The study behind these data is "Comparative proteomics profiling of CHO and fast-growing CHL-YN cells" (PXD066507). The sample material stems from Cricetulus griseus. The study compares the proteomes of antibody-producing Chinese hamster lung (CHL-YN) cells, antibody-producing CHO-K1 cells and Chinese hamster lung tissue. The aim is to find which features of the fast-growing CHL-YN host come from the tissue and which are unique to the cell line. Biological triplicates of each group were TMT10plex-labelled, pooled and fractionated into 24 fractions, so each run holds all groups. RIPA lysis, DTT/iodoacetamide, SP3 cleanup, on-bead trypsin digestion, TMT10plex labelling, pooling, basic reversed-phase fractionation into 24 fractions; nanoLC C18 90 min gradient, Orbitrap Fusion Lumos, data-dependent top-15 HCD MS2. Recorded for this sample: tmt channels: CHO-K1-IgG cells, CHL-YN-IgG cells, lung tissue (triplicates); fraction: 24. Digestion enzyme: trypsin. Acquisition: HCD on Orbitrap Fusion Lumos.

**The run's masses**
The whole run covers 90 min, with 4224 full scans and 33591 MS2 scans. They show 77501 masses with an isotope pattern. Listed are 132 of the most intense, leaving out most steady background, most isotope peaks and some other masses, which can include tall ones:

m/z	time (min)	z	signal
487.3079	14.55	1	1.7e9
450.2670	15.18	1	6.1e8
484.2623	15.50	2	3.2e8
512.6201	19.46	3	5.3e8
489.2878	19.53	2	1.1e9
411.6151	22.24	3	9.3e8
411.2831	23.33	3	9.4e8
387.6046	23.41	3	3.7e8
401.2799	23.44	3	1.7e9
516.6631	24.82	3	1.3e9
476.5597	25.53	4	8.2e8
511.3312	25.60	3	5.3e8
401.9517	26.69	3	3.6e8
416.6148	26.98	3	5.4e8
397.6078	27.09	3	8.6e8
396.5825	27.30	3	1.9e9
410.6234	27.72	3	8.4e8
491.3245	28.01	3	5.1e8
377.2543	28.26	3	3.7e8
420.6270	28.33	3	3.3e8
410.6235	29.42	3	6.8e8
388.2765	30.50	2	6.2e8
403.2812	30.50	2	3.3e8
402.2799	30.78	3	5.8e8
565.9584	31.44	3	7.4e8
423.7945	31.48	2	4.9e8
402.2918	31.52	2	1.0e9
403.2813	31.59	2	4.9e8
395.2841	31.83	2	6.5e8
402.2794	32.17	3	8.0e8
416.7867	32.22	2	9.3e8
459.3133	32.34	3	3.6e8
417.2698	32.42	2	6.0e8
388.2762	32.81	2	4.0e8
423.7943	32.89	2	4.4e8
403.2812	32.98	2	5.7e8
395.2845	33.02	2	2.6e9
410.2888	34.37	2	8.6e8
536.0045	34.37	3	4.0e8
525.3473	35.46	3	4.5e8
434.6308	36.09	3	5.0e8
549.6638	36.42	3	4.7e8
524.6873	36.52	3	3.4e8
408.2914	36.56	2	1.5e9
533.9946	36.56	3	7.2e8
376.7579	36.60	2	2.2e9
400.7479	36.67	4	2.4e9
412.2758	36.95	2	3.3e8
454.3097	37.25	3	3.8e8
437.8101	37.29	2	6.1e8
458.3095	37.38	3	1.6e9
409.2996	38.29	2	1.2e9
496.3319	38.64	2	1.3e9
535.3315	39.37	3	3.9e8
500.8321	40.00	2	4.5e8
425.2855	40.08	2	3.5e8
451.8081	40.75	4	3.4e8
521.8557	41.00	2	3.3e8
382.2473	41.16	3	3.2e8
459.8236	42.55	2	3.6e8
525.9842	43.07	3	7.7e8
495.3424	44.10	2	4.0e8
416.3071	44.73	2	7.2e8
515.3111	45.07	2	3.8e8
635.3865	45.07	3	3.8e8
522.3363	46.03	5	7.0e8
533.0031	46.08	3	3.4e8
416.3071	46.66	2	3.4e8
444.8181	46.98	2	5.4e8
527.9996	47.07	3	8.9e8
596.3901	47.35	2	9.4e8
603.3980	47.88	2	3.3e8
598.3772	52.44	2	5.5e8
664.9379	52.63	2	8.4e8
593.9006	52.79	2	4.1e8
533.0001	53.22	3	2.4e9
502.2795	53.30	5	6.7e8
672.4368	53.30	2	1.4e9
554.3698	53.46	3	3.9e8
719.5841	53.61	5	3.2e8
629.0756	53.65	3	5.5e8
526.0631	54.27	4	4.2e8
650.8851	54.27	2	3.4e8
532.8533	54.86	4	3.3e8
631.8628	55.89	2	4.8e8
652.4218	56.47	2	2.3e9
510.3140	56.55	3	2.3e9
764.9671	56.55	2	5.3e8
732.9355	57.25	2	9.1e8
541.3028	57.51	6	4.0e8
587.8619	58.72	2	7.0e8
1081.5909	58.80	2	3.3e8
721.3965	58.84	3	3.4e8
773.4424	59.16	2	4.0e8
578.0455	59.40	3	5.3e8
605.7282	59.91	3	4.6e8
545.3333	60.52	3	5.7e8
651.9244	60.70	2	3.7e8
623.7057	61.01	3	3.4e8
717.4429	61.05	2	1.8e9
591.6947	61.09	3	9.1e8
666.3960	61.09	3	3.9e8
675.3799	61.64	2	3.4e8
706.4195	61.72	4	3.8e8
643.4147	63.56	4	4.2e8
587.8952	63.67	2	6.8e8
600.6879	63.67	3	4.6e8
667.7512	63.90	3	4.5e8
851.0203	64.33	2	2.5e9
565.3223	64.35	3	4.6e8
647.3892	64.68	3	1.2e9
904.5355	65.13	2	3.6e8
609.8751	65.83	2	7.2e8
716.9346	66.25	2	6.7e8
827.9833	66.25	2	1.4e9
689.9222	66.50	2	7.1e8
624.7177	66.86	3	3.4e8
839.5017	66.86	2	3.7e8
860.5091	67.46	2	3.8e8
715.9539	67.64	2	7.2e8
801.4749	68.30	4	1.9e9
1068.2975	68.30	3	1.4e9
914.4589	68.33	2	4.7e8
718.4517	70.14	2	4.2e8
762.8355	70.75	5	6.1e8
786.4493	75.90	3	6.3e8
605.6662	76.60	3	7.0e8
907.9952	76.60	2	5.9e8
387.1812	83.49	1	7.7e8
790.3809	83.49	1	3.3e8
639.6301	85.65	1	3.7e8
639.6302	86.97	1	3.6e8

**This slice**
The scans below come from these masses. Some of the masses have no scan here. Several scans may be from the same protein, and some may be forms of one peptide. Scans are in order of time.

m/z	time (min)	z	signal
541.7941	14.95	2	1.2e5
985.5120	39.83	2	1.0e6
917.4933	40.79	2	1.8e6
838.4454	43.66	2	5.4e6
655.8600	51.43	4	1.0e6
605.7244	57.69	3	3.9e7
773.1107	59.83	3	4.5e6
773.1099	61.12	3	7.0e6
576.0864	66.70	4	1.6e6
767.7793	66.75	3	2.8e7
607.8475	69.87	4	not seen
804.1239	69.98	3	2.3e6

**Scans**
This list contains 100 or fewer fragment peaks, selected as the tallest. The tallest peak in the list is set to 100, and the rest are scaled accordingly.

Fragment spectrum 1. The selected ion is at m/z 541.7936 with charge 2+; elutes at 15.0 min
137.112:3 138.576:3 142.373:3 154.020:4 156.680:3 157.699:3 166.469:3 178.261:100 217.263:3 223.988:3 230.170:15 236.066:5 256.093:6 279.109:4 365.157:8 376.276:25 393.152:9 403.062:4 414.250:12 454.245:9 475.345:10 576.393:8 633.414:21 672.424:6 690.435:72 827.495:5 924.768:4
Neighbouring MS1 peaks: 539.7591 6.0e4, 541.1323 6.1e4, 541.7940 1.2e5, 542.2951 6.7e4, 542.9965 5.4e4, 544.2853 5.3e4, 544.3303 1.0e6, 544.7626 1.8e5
Explained peaks:
376.276 y1 +K(+229.16)
475.345 y2 +V
576.393 y3 +T
230.170 whole tag
Potential peptides: {"(+42.01)-M(+15.99)VM(+15.99)ATVK(+229.16)": 0.60}
Source protein: Large ribosomal subunit protein uL14 (H671_7g18546, A0A061I021), if the peptide is right

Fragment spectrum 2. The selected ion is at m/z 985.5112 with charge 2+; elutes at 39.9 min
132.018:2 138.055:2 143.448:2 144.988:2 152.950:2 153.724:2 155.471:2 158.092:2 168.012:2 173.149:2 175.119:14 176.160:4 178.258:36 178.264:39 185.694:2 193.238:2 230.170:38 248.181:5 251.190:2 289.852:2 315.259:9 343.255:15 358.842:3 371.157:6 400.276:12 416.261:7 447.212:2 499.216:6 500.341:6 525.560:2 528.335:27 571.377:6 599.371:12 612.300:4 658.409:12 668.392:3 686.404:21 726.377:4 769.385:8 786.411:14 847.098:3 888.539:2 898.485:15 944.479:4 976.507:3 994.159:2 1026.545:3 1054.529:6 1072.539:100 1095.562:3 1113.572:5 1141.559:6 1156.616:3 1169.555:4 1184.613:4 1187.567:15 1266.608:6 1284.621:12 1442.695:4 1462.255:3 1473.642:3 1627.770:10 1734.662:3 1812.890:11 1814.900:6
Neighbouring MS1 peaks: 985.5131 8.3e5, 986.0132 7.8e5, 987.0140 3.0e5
Explained peaks:
175.119 y1 +R
416.261 y3 +QL
786.411 y7
944.479 y9 +SA
1072.539 y11 +GA
1187.567 y12 +D
1284.621 y13 +P
1442.695 y15 +AS
1627.770 y17 +GQ
343.255 b1 +(+229.16)-I
400.276 b2 +G
528.335 b3 +Q
599.371 b4 +A
686.404 b5 +S
898.485 b7 +PD
1026.545 b9 +GA
1113.572 b10 +S
1184.613 b11 +A
158.092 y1-NH3
769.385 y7-NH3
1054.529 y11-H2O
1169.555 y12-H2O
1266.608 y13-H2O
668.392 b5-H2O
1095.562 b10-H2O
315.259 a1
500.341 a3
571.377 a4
658.409 a5
1156.616 a11
976.507 precursor-H2O²⁺
371.157 int ASPD
499.216 int PSGEQ
612.300 int PSGEQL
230.170 whole tag
Potential peptides: {"(+229.16)-IGQASPDGASAPSGEQLR": 0.99}
Source protein: Laminin subunit alpha-5 (Lama5, G3HGW6)

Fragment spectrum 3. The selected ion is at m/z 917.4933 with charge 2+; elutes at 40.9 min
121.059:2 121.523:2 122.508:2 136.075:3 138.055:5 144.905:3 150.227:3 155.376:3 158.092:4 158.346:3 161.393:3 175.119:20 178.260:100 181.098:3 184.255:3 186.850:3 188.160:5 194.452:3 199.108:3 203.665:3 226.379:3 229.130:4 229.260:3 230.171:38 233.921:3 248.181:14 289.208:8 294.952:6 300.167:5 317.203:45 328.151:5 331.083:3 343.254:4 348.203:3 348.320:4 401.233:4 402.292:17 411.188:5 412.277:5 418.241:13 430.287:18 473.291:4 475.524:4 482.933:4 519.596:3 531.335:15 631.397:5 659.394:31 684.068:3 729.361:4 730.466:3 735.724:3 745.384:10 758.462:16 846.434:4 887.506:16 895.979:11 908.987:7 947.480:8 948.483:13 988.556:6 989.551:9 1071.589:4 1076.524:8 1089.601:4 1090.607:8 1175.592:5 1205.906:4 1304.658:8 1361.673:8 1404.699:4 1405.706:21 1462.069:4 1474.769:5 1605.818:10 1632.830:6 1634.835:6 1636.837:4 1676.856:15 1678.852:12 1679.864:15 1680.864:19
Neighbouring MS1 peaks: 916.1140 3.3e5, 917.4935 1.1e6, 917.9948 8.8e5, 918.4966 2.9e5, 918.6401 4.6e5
Explained peaks:
175.119 y1 +R
418.241 y4 +TAA
745.384 y7 +PTE
846.434 y8 +T
947.480 y9 +T
1076.524 y10 +E
1175.592 y11 +V
1404.699 y13 +TQ
317.203 b1 +(+229.16)-S
430.287 b2 +I
531.335 b3 +T
659.394 b4 +Q
758.462 b5 +V
887.506 b6 +E
988.556 b7 +T
1089.601 b8 +T
158.092 y1-NH3
229.130 y2-NH3
300.167 y3-NH3
412.277 b2-H2O
1071.589 b8-H2O
289.208 a1
402.292 a2
631.397 a4
730.466 a5
908.987 precursor-NH3²⁺
328.151 int PTE
230.171 whole tag
Potential peptides: {"(+229.16)-SITQVETTPTETAAR": 0.99}
Source protein: Kinetochore-associated protein NSL1 homolog isoform X2 (Nsl1, A0A8C2MEN0)

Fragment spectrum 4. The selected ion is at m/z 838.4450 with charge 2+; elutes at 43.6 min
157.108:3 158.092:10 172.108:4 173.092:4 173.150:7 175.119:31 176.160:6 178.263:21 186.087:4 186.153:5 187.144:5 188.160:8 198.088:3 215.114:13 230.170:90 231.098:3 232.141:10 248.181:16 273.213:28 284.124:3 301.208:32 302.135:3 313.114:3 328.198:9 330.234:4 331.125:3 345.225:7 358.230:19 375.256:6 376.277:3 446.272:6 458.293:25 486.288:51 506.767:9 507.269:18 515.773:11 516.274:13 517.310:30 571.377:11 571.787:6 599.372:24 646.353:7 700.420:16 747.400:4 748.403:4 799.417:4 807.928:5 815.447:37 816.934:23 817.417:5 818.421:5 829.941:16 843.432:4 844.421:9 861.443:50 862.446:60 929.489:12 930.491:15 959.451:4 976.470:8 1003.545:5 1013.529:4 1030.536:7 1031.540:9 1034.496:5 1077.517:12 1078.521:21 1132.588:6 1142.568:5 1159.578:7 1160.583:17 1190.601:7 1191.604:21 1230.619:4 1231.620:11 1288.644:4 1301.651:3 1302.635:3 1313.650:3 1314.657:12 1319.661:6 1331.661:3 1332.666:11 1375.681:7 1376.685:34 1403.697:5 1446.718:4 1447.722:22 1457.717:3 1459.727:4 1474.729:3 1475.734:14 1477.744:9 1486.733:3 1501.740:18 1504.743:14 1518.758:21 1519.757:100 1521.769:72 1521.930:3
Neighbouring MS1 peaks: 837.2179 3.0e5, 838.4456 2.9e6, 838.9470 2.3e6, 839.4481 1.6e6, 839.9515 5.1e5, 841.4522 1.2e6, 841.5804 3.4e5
Explained peaks:
175.119 y1 +R
232.141 y2 +G
345.225 y3 +L
446.272 y4 +T
517.310 y5 +A
646.353 y6 +E
747.400 y7 +T
861.443 y8 +N
976.470 y9 +D
1077.517 y10 +T
1190.601 y11 +L
1375.681 y13 +GQ
301.208 b1 +(+229.16)-A
358.230 b2 +G
486.288 b3 +Q
599.372 b4 +L
700.420 b5 +T
815.447 b6 +D
929.489 b7 +N
1030.536 b8 +T
1159.578 b9 +E
1230.619 b10 +A
1331.661 b11 +T
157.108 y1-H2O
158.092 y1-NH3
215.114 y2-NH3
328.198 y3-NH3
843.432 y8-H2O
844.421 y8-NH3
959.451 y9-NH3
1313.650 b11-H2O
273.213 a1
330.234 a2
458.293 a3
571.377 a4
173.092 int AT
186.087 int GQ
231.098 int TE
284.124 int TEA-H2O
302.135 int TEA
313.114 int TDN-H2O
331.125 int TDN
230.170 whole tag
Potential peptides: {"(+229.16)-AGQLTDNTEATLGR": 0.99}
Source protein: Laminin subunit alpha-5 (Lama5, G3HGW6)

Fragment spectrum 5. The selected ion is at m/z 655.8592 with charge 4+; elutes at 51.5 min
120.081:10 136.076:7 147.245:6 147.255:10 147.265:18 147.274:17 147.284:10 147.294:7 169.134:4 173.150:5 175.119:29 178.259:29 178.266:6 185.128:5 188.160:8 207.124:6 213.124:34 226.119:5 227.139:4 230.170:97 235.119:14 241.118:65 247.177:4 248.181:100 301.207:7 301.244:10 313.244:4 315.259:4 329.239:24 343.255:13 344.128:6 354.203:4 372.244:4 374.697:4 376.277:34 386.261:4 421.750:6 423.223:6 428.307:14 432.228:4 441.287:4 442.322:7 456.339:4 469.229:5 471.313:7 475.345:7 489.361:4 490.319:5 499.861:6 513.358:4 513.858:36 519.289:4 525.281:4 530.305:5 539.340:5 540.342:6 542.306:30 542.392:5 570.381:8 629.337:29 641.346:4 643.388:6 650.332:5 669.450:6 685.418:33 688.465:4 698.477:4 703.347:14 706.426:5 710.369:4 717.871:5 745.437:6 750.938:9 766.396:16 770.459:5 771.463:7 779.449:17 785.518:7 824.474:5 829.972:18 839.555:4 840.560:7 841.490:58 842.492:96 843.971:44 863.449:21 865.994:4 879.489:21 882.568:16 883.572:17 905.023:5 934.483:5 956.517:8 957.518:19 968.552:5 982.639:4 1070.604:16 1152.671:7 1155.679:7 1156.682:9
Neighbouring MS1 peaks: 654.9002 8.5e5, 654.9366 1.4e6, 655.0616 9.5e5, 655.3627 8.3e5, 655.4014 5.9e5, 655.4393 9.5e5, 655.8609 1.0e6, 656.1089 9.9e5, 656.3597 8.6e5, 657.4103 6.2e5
Explained peaks:
175.119 y1 +R
542.306 y5
629.337 y6 +S
766.396 y7 +H
863.449 y8 +P
432.228 y8²⁺
934.483 y9 +A
329.239 b1 +(+229.16)-V
442.322 b2 +L
570.381 b3 +Q
669.450 b4 +V
513.858 b5²⁺ +K(+229.16)
685.418 b8²⁺ +PMD
750.938 b9²⁺ +M
779.449 b10²⁺ +G
843.971 b11²⁺ +E
879.489 b12²⁺ +A
525.281 y5-NH3
374.697 y7-H2O²⁺
423.223 y8-H2O²⁺
301.244 a1
542.392 a3
344.128 int PMD
698.477 int LQVK(+229.16)
230.170 whole tag
Potential peptides: {"(+229.16)-VLQVK(+229.16)PMDMGEAPHSPQAAR": 0.99}
Source protein: RNA-binding protein 33 (A0A8C2MVV9)

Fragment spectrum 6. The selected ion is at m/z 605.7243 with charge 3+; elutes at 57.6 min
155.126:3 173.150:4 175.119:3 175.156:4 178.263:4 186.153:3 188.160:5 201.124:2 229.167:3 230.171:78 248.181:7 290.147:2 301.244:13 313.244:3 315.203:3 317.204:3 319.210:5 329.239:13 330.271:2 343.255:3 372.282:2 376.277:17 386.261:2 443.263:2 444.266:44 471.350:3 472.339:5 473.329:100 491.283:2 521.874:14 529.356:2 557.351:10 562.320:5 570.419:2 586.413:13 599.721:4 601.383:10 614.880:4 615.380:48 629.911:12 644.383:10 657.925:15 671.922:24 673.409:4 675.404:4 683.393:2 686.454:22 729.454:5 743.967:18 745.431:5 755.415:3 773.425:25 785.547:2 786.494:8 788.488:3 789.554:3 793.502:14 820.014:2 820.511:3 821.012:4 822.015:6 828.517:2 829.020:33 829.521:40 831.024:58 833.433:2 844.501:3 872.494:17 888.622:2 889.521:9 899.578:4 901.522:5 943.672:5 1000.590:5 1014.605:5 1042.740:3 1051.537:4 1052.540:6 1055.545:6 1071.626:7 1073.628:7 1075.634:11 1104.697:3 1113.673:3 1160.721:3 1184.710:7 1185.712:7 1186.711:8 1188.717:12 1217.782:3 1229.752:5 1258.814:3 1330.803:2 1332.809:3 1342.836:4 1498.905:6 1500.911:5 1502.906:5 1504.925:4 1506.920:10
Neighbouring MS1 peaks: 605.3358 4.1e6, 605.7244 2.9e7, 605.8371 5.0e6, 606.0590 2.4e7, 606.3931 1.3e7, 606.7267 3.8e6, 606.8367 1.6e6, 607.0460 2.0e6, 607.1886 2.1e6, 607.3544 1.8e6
Explained peaks:
376.277 y1 +K(+229.16)
473.329 y2 +P
586.413 y3 +I
943.672 y4 +K(+229.16)
472.339 y4²⁺
1042.740 y5 +V
521.874 y5²⁺
1258.814 y7 +SE
629.911 y7²⁺
686.454 y8²⁺ +I
743.967 y9²⁺ +D
329.239 b1 +(+229.16)-V
444.266 b2 +D
557.351 b3 +I
644.383 b4 +S
773.425 b5 +E
872.494 b6 +V
1229.752 b7 +K(+229.16)
615.380 b7²⁺
1342.836 b8 +I
671.922 b8²⁺
755.415 b5-H2O
301.244 a1
529.356 a3
745.431 a5
844.501 a6
599.721 precursor-H2O³⁺
201.124 int IS
471.350 int K(+229.16)I
570.419 int VK(+229.16)I
673.409 int SEVK(+229.16)
230.171 whole tag
Potential peptides: {"(+229.16)-VDISEVK(+229.16)IPK(+229.16)": 0.99}
Source protein: 60S ribosomal protein L6 (LOC100770677, A0A3L7HPP8)

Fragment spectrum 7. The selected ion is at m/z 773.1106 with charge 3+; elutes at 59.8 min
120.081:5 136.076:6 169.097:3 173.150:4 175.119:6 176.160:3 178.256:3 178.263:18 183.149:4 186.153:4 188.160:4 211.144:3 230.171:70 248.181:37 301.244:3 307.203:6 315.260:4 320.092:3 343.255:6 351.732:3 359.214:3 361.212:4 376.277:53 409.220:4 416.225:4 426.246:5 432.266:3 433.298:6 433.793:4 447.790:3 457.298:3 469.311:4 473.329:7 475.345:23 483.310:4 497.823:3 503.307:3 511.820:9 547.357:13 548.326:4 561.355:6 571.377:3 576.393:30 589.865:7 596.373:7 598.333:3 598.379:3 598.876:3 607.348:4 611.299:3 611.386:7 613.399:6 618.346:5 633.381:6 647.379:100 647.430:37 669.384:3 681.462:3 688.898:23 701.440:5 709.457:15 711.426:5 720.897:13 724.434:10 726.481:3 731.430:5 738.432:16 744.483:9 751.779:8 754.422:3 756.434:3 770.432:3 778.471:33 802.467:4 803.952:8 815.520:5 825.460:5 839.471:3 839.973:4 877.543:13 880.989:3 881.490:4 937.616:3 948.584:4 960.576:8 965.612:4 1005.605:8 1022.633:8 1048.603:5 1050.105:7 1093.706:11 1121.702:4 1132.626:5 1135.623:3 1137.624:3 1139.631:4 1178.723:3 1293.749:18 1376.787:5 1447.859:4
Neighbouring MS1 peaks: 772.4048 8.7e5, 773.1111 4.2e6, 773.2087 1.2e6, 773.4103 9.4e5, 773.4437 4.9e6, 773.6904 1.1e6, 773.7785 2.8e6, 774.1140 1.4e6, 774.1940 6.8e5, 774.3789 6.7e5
Explained peaks:
376.277 y1 +K(+229.16)
475.345 y2 +V
576.393 y3 +T
647.430 y4 +A
778.471 y5 +M
877.543 y6 +V
343.255 b1 +(+229.16)-L
457.298 b2 +N
613.399 b3 +R
307.203 b3²⁺
726.481 b4 +L
447.790 b6²⁺ +PA
965.612 b7 +A
483.310 b7²⁺
1022.633 b8 +G
511.820 b8²⁺
1121.702 b9 +V
561.355 b9²⁺
1178.723 b10 +G
589.865 b10²⁺
1293.749 b11 +D
647.379 b11²⁺
720.897 b12²⁺ +M(+15.99)
770.432 b13²⁺ +V
960.576 y7-CH4SO
1132.626 y9-CH4SO
596.373 b3-NH3
709.457 b4-NH3
948.584 b7-NH3
1005.605 b8-NH3
503.307 b8-NH3²⁺
1376.787 b12-CH4SO
315.260 a1
937.616 a7
1093.706 a9
751.779 precursor-CH4SO³⁺
169.097 int PA
183.149 int LP-CO
211.144 int LP
320.092 int GDM(+15.99)
230.171 whole tag
Potential peptides: {"(+229.16)-LNRLPAAGVGDM(+15.99)VMATVK(+229.16)": 0.99}
Source protein: Large ribosomal subunit protein uL14 (H671_7g18546, A0A061I021)

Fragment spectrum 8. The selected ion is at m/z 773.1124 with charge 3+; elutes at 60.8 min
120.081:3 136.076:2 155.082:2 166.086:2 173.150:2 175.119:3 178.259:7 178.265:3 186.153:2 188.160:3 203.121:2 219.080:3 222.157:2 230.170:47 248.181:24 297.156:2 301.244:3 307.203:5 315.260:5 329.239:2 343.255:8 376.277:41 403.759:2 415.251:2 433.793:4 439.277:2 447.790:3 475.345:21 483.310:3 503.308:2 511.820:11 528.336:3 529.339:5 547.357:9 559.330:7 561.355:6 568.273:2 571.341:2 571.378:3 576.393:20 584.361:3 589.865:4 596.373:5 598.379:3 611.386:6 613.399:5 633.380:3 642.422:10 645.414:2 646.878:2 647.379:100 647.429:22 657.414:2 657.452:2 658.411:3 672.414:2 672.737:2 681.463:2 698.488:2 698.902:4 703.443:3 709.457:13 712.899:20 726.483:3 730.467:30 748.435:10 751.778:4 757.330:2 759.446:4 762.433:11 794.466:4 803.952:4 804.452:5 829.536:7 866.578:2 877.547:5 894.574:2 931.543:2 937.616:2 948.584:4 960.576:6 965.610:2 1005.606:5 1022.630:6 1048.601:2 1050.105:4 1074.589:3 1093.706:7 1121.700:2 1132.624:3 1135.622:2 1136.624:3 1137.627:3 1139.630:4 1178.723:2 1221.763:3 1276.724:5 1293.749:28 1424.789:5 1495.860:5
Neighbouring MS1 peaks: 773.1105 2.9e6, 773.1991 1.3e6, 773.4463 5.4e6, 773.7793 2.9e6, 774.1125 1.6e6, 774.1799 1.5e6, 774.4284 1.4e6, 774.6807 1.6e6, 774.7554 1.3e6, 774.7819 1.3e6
The same precursor as scan 7. A modification may sit on another residue here, which would move the fragments between the two sites. Shared peaks include that scan's b10, b10²⁺, b11, b11²⁺, y1, y2, y3 and y4.
Explained peaks:
376.277 y1 +K(+229.16)
475.345 y2 +V
576.393 y3 +T
647.429 y4 +A
794.466 y5 +M(+15.99)
343.255 b1 +(+229.16)-L
613.399 b3 +NR
307.203 b3²⁺
726.483 b4 +L
894.574 b6 +PA
447.790 b6²⁺
965.610 b7 +A
483.310 b7²⁺
1022.630 b8 +G
511.820 b8²⁺
1121.700 b9 +V
561.355 b9²⁺
1178.723 b10 +G
589.865 b10²⁺
1293.749 b11 +D
647.379 b11²⁺
1424.789 b12 +M
712.899 b12²⁺
762.433 b13²⁺ +V
730.467 y5-CH4SO
829.536 y6-CH4SO
960.576 y7-CH4SO
1132.624 y9-CH4SO
596.373 b3-NH3
709.457 b4-NH3
403.759 b5-NH3²⁺
877.547 b6-NH3
439.277 b6-NH3²⁺
948.584 b7-NH3
1005.606 b8-NH3
503.308 b8-NH3²⁺
1276.724 b11-NH3
315.260 a1
698.488 a4
866.578 a6
937.616 a7
1093.706 a9
751.778 precursor-CH4SO³⁺
219.080 int M(+15.99)A
297.156 int PAAG
230.170 whole tag
Potential peptides: {"(+229.16)-LNRLPAAGVGDMVM(+15.99)ATVK(+229.16)": 0.99}
Source protein: Large ribosomal subunit protein uL14 (H671_7g18546, A0A061I021)

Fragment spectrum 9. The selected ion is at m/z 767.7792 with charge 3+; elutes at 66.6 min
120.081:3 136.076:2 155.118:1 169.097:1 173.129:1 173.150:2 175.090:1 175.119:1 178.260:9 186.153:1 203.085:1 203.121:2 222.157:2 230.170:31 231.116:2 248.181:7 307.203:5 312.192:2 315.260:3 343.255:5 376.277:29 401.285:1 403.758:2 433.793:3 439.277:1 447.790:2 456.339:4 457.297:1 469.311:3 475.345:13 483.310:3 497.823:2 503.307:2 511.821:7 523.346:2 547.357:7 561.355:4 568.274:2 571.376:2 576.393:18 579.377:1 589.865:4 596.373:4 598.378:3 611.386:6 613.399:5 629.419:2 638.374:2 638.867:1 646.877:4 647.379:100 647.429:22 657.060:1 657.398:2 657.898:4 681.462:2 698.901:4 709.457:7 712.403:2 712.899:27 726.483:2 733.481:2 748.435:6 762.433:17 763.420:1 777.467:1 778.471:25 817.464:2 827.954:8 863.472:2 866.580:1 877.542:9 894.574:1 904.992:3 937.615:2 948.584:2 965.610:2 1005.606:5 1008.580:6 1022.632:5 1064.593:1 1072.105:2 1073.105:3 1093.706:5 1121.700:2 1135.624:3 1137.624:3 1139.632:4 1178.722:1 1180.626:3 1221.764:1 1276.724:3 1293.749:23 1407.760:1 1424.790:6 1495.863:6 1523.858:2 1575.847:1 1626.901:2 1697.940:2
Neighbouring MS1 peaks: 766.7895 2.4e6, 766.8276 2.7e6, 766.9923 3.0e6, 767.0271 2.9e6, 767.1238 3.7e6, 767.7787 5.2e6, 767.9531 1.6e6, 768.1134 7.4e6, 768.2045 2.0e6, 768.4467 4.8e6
Relative to scan 7, this peptide measures about 15.99 Da lighter. Shared peaks include that scan's b11, b11²⁺, y1, y2, y3, y4, y5 and y6. Shifted by that mass, divided by the ion's charge: that scan's b12²⁺ to 712.899, b13²⁺ to 762.433.
Explained peaks:
376.277 y1 +K(+229.16)
475.345 y2 +V
576.393 y3 +T
647.429 y4 +A
778.471 y5 +M
877.542 y6 +V
439.277 y6²⁺
1008.580 y7 +M
1180.626 y9 +GD
1407.760 y12 +AGV
1575.847 y14 +PA
343.255 b1 +(+229.16)-L
457.297 b2 +N
613.399 b3 +R
307.203 b3²⁺
726.483 b4 +L
894.574 b6 +PA
447.790 b6²⁺
965.610 b7 +A
483.310 b7²⁺
1022.632 b8 +G
511.821 b8²⁺
1121.700 b9 +V
561.355 b9²⁺
1178.722 b10 +G
589.865 b10²⁺
1293.749 b11 +D
647.379 b11²⁺
1424.790 b12 +M
712.899 b12²⁺
1523.858 b13 +V
762.433 b13²⁺
827.954 b14²⁺ +M
863.472 b15²⁺ +A
629.419 y4-H2O
596.373 b3-NH3
709.457 b4-NH3
403.758 b5-NH3²⁺
948.584 b7-NH3
1005.606 b8-NH3
503.307 b8-NH3²⁺
1276.724 b11-NH3
638.374 b11-H2O²⁺
638.867 b11-NH3²⁺
904.992 b16-H2O²⁺
315.260 a1
866.580 a6
937.615 a7
1093.706 a9
1495.863 a13
169.097 int PA
175.090 int MA-CO
203.085 int MA
203.121 int MV-CO
231.116 int MV
230.170 whole tag
Potential peptides: {"(+229.16)-LNRLPAAGVGDMVMATVK(+229.16)": 0.99}
Source protein: Large ribosomal subunit protein uL14 (H671_7g18546, A0A061I021)

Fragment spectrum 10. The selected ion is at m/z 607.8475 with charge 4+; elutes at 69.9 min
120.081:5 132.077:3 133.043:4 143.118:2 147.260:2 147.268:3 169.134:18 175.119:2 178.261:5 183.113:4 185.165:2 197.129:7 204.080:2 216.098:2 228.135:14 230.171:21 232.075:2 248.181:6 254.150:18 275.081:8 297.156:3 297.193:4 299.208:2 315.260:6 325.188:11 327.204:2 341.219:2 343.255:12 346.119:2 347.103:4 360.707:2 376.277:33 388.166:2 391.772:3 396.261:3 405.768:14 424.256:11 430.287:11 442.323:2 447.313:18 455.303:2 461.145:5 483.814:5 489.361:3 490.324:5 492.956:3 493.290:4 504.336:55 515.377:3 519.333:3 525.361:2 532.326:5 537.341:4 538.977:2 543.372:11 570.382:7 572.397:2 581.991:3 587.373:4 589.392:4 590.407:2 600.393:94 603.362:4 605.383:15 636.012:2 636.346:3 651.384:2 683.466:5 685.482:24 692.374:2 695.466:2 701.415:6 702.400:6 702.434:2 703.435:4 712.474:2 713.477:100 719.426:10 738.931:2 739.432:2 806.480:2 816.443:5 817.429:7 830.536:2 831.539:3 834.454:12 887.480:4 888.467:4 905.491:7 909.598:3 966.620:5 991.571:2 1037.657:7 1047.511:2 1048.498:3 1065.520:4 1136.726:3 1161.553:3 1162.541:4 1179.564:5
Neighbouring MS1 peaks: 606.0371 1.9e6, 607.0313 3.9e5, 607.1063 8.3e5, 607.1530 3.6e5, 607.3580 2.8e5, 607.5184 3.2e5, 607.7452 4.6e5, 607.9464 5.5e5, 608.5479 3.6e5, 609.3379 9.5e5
Explained peaks:
376.277 y1 +K(+229.16)
447.313 y2 +A
504.336 y3 +G
605.383 y4 +T
719.426 y5 +N
834.454 y6 +D
905.491 y7 +A
1065.520 y8 +C(+57.02)
1179.564 y9 +N
343.255 b1 +(+229.16)-I
430.287 b2 +S
543.372 b3 +L
600.393 b4 +G
713.477 b5 +L
909.598 b7 +PV
966.620 b8 +G
1037.657 b9 +A
1136.726 b10 +V
587.373 y4-H2O
701.415 y5-H2O
702.400 y5-NH3
816.443 y6-H2O
817.429 y6-NH3
887.480 y7-H2O
888.467 y7-NH3
1047.511 y8-H2O
1048.498 y8-NH3
1161.553 y9-H2O
1162.541 y9-NH3
525.361 b3-H2O
695.466 b5-H2O
315.260 a1
515.377 a3
572.397 a4
685.482 a5
169.134 int PV-CO
197.129 int PV
204.080 int C(+57.02)A-CO
216.098 int NT
228.135 int IN
232.075 int C(+57.02)A
254.150 int PVG
275.081 int NC(+57.02)
325.188 int PVGA
327.204 int VIN
341.219 int GAVI
346.119 int NC(+57.02)A
347.103 int C(+57.02)AD
388.166 int INC(+57.02)
424.256 int PVGAV
461.145 int NC(+57.02)AD
537.341 int PVGAVI
133.043 immonium C(cam)
230.171 whole tag
Potential peptides: {"(+229.16)-ISLGLPVGAVINC(+57.02)ADNTGAK(+229.16)": 0.99}
Source protein: Large ribosomal subunit protein uL14 (H671_7g18546, A0A061I021)
Further peaks fit a co-eluting peptide: (+229.16)-LVQLFPSDTTLK(+229.16)/3 at m/z 607.37, with b2 442.323, y2 489.361, b3 570.382, y3 590.407, b4 683.466, y5 806.480, b5 830.536

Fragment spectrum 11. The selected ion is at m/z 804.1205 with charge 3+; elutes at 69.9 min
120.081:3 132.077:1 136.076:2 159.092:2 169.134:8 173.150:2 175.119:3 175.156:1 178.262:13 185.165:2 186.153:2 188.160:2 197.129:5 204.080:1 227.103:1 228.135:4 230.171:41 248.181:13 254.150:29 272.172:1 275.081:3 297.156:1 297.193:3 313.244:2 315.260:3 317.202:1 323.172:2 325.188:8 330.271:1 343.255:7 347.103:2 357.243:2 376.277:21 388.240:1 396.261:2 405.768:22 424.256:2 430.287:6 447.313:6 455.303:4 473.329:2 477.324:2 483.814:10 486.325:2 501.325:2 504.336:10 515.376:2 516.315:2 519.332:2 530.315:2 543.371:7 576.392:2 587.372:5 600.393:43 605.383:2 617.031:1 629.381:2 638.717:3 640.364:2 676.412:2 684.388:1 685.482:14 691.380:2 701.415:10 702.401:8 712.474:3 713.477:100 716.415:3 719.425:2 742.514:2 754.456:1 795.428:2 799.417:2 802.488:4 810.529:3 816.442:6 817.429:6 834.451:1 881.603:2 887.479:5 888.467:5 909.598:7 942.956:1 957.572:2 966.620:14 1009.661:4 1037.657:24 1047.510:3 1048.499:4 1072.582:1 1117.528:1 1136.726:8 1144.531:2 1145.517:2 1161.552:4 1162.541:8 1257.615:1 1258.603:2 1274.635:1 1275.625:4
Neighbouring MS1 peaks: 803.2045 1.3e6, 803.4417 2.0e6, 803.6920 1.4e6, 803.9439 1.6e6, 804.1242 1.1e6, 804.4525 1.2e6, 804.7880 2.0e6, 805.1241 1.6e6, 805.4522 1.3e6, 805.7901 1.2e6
Explained peaks: none made
Potential peptides: no confident match

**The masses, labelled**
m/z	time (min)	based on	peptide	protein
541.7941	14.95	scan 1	(+42.01)-M(+15.99)VM(+15.99)ATVK(+229.16) (uncertain)	Large ribosomal subunit protein uL14 (A0A061I021), if the peptide is right
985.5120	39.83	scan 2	(+229.16)-IGQASPDGASAPSGEQLR	Lama5
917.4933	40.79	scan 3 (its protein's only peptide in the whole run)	(+229.16)-SITQVETTPTETAAR	Nsl1 (rests on one peptide)
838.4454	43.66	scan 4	(+229.16)-AGQLTDNTEATLGR	Lama5
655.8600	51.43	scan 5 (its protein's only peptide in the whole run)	(+229.16)-VLQVK(+229.16)PMDMGEAPHSPQAAR	RNA-binding protein 33 (A0A8C2MVV9) (rests on one peptide)
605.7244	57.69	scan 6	(+229.16)-VDISEVK(+229.16)IPK(+229.16)	60S ribosomal protein L6 (A0A3L7HPP8)
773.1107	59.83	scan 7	(+229.16)-LNRLPAAGVGDM(+15.99)VMATVK(+229.16)	Large ribosomal subunit protein uL14 (A0A061I021)
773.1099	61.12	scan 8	(+229.16)-LNRLPAAGVGDMVM(+15.99)ATVK(+229.16)	Large ribosomal subunit protein uL14 (A0A061I021)
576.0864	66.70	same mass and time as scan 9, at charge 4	(+229.16)-LNRLPAAGVGDMVMATVK(+229.16)	Large ribosomal subunit protein uL14 (A0A061I021)
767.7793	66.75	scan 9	(+229.16)-LNRLPAAGVGDMVMATVK(+229.16)	Large ribosomal subunit protein uL14 (A0A061I021)
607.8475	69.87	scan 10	(+229.16)-ISLGLPVGAVINC(+57.02)ADNTGAK(+229.16)	Large ribosomal subunit protein uL14 (A0A061I021)
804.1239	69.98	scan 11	unassigned	-

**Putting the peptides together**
- Scans 2 and 4: 2 peptides of Laminin subunit alpha-5 (Lama5, G3HGW6). These scans cover residues 2263-2276 and 2298-2315 of its 3735 residues.
- Scans 7, 8, 9 and 10: 2 peptides of Large ribosomal subunit protein uL14 (H671_7g18546, A0A061I021). These scans cover residues 174-193 and 207-224 of its 298 residues. Scan 1 may belong here too.